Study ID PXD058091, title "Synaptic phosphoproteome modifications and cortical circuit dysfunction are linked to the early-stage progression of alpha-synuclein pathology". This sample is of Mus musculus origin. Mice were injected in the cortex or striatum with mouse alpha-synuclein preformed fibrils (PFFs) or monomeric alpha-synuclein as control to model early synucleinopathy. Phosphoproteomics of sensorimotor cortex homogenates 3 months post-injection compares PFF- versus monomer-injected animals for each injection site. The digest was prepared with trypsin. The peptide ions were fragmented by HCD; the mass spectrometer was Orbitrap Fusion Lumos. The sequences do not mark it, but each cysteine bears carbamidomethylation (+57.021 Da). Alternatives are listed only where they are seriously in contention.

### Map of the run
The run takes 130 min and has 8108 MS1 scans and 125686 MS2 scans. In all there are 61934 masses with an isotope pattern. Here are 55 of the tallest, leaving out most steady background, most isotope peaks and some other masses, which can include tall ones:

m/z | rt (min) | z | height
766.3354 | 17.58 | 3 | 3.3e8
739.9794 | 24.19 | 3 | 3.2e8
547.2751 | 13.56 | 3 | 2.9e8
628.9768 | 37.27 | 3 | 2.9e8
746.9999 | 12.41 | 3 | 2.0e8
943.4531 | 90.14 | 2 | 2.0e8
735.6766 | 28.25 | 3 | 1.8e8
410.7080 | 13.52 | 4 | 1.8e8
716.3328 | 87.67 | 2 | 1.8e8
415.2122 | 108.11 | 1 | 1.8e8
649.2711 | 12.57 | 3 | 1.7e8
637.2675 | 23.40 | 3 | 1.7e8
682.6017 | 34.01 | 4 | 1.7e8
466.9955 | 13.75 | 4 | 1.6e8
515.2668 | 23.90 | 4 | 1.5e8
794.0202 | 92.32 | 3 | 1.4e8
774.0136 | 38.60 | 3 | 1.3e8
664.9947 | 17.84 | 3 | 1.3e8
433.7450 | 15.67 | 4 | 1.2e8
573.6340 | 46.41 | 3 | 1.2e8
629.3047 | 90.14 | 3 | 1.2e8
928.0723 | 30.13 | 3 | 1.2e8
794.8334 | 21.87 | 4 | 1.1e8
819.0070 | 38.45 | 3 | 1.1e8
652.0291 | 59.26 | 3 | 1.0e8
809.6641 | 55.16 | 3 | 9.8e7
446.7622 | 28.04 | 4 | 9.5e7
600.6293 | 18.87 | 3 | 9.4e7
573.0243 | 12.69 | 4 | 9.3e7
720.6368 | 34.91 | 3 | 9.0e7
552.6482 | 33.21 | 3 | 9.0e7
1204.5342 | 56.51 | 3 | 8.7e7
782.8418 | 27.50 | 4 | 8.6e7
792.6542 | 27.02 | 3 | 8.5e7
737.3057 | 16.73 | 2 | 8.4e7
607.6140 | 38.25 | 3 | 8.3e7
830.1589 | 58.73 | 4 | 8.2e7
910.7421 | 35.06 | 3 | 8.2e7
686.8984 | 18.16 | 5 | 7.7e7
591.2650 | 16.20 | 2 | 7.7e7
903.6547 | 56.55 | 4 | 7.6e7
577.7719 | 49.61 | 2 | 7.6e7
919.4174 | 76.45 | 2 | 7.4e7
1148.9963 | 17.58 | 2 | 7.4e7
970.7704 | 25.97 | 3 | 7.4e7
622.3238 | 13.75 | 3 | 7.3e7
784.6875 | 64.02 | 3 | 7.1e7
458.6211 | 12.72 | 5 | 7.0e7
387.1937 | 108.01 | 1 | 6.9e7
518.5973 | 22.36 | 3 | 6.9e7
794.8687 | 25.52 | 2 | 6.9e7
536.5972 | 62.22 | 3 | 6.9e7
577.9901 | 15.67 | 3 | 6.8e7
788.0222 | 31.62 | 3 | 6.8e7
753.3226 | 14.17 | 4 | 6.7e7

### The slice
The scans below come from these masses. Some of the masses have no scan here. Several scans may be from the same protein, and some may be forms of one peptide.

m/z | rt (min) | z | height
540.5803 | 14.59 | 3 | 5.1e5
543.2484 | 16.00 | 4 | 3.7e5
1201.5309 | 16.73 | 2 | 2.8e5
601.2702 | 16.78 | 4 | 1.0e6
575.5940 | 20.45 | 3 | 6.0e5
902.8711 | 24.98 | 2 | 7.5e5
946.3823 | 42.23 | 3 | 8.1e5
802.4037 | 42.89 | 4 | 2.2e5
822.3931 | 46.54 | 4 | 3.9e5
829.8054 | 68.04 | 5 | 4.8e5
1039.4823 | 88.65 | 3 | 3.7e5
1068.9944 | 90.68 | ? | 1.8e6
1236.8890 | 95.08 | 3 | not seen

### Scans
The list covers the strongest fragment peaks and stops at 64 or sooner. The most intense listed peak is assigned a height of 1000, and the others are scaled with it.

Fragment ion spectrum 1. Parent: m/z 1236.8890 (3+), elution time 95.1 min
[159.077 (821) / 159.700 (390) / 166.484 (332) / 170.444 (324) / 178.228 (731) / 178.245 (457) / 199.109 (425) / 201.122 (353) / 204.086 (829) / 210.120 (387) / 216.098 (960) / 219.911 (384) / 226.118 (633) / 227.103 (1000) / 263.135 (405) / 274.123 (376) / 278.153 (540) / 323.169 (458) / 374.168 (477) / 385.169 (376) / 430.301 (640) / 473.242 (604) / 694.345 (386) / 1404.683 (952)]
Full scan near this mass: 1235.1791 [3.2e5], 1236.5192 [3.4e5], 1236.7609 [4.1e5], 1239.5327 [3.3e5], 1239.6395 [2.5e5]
Top candidate: no peptide assigned

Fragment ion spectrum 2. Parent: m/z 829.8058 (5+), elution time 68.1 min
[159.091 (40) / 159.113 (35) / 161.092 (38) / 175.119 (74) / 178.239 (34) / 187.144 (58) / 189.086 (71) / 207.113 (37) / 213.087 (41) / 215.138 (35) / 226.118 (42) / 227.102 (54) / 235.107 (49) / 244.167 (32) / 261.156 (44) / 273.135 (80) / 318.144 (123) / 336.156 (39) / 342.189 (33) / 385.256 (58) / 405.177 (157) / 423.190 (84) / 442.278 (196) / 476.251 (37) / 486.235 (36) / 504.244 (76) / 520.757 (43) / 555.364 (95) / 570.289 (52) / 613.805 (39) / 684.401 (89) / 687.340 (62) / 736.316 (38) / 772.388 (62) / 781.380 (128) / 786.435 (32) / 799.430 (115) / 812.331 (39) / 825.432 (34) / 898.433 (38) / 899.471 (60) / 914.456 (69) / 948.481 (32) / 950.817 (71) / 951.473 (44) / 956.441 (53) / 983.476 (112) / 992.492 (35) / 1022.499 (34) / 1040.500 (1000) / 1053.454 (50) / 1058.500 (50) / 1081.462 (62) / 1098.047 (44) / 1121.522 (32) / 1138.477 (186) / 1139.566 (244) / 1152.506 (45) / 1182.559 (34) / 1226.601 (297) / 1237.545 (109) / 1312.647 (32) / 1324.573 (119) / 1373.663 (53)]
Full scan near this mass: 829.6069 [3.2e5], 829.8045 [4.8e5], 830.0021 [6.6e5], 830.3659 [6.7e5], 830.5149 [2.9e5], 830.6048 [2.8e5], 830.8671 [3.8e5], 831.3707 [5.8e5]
Top candidate: QGRPS[Phospho]PTSPVKPSS[Phospho]PASKPDGQPELPLTDREMEILNK via the M+1 peak
Certainty: less likely
Close rivals: QGRPSPTS[Phospho]PVKPSS[Phospho]PASKPDGQPELPLTDREMEILNK via the M+1 peak [less likely]; QGRPS[Phospho]PTS[Phospho]PVKPSSPASKPDGQPELPLTDREMEILNK via the M+1 peak [less likely]
Fragment ions (first sequence):
ion	m/z
y4++	244.167
y2+	261.156
b3+	342.189
y13++	786.435
y15++	899.471
y19++	1098.047
b12+	1312.647

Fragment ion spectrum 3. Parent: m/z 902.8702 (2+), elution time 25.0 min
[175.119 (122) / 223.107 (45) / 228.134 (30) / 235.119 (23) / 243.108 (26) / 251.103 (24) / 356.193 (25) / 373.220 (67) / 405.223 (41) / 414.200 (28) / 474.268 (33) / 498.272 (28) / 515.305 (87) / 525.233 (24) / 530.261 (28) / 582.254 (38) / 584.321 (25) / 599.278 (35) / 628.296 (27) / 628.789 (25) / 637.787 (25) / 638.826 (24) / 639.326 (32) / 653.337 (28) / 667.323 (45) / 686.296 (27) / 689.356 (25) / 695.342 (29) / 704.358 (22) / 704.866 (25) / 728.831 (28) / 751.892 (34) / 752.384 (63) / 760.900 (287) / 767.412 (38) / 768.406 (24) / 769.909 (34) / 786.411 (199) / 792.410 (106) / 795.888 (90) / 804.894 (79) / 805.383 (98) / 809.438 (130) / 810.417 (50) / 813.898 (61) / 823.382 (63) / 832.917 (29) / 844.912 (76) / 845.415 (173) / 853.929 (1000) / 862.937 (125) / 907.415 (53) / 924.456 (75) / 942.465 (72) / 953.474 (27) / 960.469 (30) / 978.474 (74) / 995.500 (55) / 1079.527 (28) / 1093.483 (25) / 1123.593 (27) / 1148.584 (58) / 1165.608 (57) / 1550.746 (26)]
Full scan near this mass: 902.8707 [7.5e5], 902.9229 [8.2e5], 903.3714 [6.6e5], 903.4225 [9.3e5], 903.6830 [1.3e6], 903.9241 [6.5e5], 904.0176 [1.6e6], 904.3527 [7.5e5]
Top candidate: SYIS[Phospho]PHSS[Phospho]PSQTPTR
Certainty: more likely than not
Close rivals: SYIS[Phospho]PHS[Phospho]SPSQTPTR [less likely]
Fragment ions (first sequence):
ion	m/z
y1+	175.119
a2+	223.107
b2+	251.103
y3-NH3+	356.193
y3+	373.220
y4+	474.268
b5-H3PO4+	530.261
y5-H2O+	584.321
y11++	637.787
b6-H3PO4+	667.323
y6+	689.356
y13-H3PO4++	728.831
y7-H2O+	768.406
y7+	786.411
y9-H3PO4+	942.465
y10-H3PO4+	1079.527

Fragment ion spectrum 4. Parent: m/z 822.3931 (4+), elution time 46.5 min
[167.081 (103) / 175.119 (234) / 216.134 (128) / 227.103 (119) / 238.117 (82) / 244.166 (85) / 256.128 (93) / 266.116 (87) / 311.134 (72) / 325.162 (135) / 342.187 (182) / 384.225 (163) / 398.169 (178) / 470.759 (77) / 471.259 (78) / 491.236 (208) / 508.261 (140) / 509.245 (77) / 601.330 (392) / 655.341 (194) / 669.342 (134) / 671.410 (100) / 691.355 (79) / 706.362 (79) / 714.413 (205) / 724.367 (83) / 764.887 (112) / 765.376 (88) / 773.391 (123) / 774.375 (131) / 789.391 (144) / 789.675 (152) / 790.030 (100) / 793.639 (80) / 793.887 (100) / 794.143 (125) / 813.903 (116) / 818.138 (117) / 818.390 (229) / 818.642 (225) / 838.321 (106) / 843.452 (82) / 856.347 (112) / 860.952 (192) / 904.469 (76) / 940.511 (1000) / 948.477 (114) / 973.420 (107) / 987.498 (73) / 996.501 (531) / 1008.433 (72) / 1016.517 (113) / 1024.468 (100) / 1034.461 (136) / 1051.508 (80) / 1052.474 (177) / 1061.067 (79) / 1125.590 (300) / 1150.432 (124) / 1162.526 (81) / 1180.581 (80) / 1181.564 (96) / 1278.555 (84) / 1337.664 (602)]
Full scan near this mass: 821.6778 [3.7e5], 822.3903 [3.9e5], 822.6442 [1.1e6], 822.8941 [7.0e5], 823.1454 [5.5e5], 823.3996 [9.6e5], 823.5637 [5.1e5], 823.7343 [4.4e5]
Top candidate: QGRPS[Phospho]PTS[Phospho]PVKPSSPASKPDGQPELPLTDR
Certainty: about even
Close rivals: QGRPSPT[Phospho]S[Phospho]PVKPSSPASKPDGQPELPLTDR [less likely]; QGRPSPTS[Phospho]PVKPSS[Phospho]PASKPDGQPELPLTDR [less likely]
Fragment ions (first sequence):
ion	m/z
y1+	175.119
internal SK	216.134
internal PE	227.103
internal SPA-H2O	238.117
internal SPA	256.128
b3-NH3+	325.162
b3+	342.187
internal PASK	384.225
internal PDGQ	398.169
y8++	470.759
y8++ M+1	471.259
b5-H3PO4+	508.261
y5+	601.330
y12++	669.342
b7-H3PO4+	706.362
y6+	714.413
precursor-NH3++++	818.138
precursor-NH3++++ M+1	818.390
precursor-NH3++++ M+2	818.642
y7+	843.452
y16++	860.952
y17++	904.469
y8+	940.511
y19-H2O++	987.498
y19++	996.501
y10+	1125.590
b10-NH3+	1150.432
b24-NH3++	1278.555
y12+	1337.664

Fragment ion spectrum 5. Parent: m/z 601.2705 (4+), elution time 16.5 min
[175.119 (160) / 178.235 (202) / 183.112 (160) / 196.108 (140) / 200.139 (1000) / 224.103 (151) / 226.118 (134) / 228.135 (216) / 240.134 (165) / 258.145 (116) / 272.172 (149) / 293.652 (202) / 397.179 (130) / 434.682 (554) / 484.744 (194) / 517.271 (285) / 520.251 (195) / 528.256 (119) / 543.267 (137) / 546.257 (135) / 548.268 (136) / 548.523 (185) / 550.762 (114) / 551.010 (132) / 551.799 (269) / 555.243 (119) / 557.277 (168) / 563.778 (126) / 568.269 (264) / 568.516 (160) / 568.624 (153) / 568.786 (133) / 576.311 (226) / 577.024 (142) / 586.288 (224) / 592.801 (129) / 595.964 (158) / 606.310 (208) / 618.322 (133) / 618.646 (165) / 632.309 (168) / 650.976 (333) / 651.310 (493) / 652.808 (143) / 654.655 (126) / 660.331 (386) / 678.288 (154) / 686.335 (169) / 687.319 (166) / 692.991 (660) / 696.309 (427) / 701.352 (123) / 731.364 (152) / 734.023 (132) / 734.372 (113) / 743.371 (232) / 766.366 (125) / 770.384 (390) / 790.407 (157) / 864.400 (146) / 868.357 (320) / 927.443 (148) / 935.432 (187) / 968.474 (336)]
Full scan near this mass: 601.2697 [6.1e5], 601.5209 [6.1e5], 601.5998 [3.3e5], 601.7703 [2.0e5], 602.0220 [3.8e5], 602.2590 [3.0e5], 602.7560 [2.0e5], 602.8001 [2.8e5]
Top candidate: NLGS[Phospho]PPKS[Phospho]PTHASPQHTQTEK
Certainty: highly likely
Close rivals: none close
Fragment ions:
ion	m/z
a2+	200.139
b2+	228.135
y2-H2O+	258.145
y8++	484.744
y9++	528.256
y10++	563.778
y5+	606.310
y11++	632.309
y17+++	650.976
y17+++ M+1	651.310
y13++	731.364
y6+	743.371
y16++	927.443
y8+	968.474

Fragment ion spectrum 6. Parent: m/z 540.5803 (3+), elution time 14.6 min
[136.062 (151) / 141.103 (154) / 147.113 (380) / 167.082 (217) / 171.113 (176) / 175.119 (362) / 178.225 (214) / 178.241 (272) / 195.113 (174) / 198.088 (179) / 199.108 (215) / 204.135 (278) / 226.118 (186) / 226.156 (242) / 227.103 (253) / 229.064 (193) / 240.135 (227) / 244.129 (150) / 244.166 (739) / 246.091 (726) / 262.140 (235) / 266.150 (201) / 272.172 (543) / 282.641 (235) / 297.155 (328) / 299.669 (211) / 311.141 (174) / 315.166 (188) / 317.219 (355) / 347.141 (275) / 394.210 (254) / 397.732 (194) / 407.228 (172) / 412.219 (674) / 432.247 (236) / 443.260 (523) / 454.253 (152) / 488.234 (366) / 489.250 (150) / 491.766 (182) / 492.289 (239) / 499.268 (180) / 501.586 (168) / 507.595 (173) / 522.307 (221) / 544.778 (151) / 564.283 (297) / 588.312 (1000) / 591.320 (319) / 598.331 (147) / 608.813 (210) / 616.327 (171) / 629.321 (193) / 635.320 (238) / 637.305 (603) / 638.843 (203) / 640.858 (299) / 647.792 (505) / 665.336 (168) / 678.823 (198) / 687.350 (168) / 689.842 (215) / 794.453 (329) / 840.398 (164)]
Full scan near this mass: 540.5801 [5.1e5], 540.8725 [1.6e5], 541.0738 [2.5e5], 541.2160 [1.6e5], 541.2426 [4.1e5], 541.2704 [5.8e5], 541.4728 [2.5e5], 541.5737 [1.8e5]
Top candidate: MNTPSQS[Phospho]PHKDLGK
Certainty: highly likely
Close rivals: MNTPS[Phospho]QSPHKDLGK [less likely]
Fragment ions (first sequence):
ion	m/z
y1+	147.113
y2+	204.135
b2-NH3+	229.064
b2+	246.091
y3+	317.219
b3+	347.141
y7++	397.732
y4+	432.247
y11-H3PO4++	588.312
y11++	637.305
y12-H3PO4++	638.843
y12-H2O++	678.823
y7+	794.453

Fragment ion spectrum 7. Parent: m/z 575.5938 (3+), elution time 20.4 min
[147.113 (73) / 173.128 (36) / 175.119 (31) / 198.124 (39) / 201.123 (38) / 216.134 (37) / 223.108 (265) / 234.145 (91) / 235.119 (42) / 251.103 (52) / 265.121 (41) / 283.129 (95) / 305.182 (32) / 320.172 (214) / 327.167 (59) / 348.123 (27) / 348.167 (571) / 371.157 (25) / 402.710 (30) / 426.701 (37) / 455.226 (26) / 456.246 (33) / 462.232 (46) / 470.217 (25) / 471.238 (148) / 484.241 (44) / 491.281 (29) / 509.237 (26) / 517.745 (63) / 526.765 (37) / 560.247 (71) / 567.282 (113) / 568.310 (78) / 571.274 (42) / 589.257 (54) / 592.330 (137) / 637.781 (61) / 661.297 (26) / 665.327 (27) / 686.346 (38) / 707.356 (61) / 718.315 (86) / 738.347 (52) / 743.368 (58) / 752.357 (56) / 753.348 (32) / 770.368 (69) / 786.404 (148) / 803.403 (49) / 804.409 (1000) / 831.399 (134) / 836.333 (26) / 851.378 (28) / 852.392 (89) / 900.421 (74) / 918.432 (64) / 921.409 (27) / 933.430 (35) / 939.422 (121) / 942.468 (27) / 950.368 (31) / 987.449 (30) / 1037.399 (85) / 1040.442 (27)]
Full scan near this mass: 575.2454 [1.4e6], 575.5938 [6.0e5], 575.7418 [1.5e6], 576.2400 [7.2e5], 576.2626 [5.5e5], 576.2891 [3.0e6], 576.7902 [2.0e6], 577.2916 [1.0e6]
Top candidate: SYISPHSS[Phospho]PSQTPTR
Certainty: more likely than not
Close rivals: SYISPHS[Phospho]SPSQTPTR [less likely]
Fragment ions (first sequence):
ion	m/z
y1+	175.119
a2+	223.108
b2+	251.103
y10++	589.257
y11++	637.781
y7+	786.404
y9-H3PO4+	942.468
y9+	1040.442

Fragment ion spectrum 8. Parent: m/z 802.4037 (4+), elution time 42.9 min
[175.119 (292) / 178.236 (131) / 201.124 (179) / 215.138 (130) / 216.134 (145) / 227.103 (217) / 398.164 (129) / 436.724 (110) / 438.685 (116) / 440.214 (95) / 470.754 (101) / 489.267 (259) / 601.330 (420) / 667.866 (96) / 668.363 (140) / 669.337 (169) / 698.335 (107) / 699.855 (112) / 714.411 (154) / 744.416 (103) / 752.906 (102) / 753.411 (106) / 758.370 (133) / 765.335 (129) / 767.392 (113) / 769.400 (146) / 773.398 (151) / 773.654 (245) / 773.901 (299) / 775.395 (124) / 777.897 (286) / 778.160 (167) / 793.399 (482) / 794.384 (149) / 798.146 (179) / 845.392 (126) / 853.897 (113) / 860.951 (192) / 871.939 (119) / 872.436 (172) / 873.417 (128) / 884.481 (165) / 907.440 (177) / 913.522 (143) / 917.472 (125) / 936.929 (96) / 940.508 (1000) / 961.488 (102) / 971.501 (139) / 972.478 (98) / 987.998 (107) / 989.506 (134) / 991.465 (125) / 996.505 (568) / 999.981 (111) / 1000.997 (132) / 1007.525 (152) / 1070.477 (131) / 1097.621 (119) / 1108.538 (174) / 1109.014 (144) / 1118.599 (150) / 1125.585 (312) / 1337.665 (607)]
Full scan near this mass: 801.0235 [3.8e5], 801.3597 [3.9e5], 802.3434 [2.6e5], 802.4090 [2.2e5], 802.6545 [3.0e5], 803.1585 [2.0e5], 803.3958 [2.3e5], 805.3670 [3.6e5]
Top candidate: QGRPS[Phospho]PTSPVKPSSPASKPDGQPELPLTDR
Certainty: less likely
Close rivals: QGRPSPTS[Phospho]PVKPSSPASKPDGQPELPLTDR [less likely]; QGRPSPTSPVKPSS[Phospho]PASKPDGQPELPLTDR [less likely]
Fragment ions (first sequence):
ion	m/z
y1+	175.119
internal LT	215.138
internal SK	216.134
internal PE	227.103
internal PDGQ	398.164
internal PSSPA	440.214
y8++	470.754
y5+	601.330
y12++	669.337
y6+	714.411
b8-H3PO4+	793.399
precursor-NH3++++	798.146
y16++	860.951
y8+	940.508
y19-NH3++	987.998
b10-H3PO4+	989.506
y19++	996.505
b10-NH3+	1070.477
y10+	1125.585
y12+	1337.665

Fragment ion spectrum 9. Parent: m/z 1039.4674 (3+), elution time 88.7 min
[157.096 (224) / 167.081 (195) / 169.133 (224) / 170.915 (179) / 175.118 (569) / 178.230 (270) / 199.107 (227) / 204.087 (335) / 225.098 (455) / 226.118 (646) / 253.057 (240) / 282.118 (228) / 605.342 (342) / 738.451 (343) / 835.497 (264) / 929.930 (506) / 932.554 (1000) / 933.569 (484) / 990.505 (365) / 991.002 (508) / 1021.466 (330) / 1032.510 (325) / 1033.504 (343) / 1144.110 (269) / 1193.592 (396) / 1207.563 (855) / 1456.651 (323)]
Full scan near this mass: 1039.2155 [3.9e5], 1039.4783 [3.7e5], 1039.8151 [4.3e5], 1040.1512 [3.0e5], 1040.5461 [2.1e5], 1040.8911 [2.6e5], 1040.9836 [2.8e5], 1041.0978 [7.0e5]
Top candidate: unidentified

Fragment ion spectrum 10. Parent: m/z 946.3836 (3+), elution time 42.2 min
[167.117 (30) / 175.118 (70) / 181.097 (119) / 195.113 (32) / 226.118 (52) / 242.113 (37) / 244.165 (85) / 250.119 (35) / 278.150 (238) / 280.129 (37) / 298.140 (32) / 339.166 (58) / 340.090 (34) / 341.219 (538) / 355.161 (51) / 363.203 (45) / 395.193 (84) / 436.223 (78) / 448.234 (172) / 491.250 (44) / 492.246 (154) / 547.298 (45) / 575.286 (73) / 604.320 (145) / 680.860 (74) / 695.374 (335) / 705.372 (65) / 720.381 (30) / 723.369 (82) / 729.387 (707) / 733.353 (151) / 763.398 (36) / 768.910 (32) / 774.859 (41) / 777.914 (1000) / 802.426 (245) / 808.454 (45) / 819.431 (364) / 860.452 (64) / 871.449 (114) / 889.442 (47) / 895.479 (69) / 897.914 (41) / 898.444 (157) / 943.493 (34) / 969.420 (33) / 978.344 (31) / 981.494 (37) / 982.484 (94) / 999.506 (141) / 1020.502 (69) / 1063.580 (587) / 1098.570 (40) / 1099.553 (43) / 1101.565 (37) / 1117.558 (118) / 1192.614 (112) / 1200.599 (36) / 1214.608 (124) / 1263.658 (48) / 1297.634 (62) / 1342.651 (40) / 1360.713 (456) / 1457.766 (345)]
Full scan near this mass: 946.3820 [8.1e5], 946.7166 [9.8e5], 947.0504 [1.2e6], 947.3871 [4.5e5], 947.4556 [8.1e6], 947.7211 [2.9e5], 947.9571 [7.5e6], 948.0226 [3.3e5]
Top candidate: MGSDGESDQASGTSSDEVQS[Phospho]PTGVCLR
Certainty: highly likely
Close rivals: none close
Fragment ions:
ion	m/z
y1+	175.118
y8-H3PO4++	436.223
y3+	448.234
y4+	547.298
y5+	604.320
y6+	705.372
y7+	802.426
y8-H3PO4+	871.449
y8+	969.420
b10+	978.344
y9-H3PO4+	999.506
y10-H3PO4+	1098.570
y12-H3PO4+	1342.651

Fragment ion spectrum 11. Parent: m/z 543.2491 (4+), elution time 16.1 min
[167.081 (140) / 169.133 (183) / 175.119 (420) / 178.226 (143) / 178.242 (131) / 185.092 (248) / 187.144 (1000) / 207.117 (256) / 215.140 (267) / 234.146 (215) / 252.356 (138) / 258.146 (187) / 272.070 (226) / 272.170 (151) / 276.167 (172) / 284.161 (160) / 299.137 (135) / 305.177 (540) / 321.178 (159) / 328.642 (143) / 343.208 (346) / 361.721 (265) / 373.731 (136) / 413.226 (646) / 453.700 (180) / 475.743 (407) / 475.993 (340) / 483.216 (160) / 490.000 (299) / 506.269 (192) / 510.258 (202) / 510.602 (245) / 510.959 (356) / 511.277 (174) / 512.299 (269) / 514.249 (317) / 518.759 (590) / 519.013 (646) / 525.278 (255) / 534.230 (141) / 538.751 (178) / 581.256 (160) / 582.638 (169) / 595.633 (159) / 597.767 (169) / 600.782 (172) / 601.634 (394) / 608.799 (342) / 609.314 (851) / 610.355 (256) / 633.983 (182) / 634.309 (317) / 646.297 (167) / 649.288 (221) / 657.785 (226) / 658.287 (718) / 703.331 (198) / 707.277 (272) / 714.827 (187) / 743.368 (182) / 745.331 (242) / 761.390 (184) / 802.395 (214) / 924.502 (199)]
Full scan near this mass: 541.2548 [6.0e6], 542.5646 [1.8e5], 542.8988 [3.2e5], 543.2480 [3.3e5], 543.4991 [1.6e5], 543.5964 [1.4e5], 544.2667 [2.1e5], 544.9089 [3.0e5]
Top candidate: DGPGDDRHS[Phospho]TKSDLPVHTR
Certainty: about even
Close rivals: DGPGDDRHST[Phospho]KSDLPVHTR [less likely]; DGPGDDRHSTKS[Phospho]DLPVHTR [less likely]
Fragment ions (first sequence):
ion	m/z
y1+	175.119
y3++	207.117
y2+	276.167
y5++	305.177
y6++	361.721
y3+	413.226
y4+	512.299
precursor-H3PO4++++	518.759
precursor-H3PO4++++ M+1	519.013
precursor-H2O++++	538.751
y8+	924.502

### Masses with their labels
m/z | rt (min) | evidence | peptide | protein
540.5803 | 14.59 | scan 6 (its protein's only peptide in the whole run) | MNTPSQS[Phospho]PHKDLGK (site uncertain) | Map3k4 (rests on one peptide)
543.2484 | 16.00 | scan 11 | DGPGDDRHS[Phospho]TKSDLPVHTR (site uncertain) | Cep170b
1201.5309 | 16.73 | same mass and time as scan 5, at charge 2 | NLGS[Phospho]PPKS[Phospho]PTHASPQHTQTEK | Bltp3b
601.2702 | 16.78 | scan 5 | NLGS[Phospho]PPKS[Phospho]PTHASPQHTQTEK | Bltp3b
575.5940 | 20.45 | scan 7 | SYISPHSS[Phospho]PSQTPTR (site uncertain) | a variant or close relative of Atg2b
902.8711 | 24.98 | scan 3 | SYIS[Phospho]PHSS[Phospho]PSQTPTR (site uncertain) | a variant or close relative of Atg2b
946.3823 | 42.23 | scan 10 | MGSDGESDQASGTSSDEVQS[Phospho]PTGVCLR | Cdk17
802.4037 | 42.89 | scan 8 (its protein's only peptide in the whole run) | QGRPS[Phospho]PTSPVKPSSPASKPDGQPELPLTDR (only a guess) | Rapgef1, if the peptide is right (rests on one peptide)
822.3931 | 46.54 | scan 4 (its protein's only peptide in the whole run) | QGRPS[Phospho]PTS[Phospho]PVKPSSPASKPDGQPELPLTDR (uncertain) | Rapgef1, if the peptide is right (rests on one peptide)
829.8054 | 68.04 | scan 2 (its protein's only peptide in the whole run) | QGRPS[Phospho]PTSPVKPSS[Phospho]PASKPDGQPELPLTDREMEILNK via the M+1 peak (only a guess) | Rapgef1, if the peptide is right (rests on one peptide)
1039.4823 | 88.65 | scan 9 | unassigned | -
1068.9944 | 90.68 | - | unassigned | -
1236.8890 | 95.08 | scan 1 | unassigned | -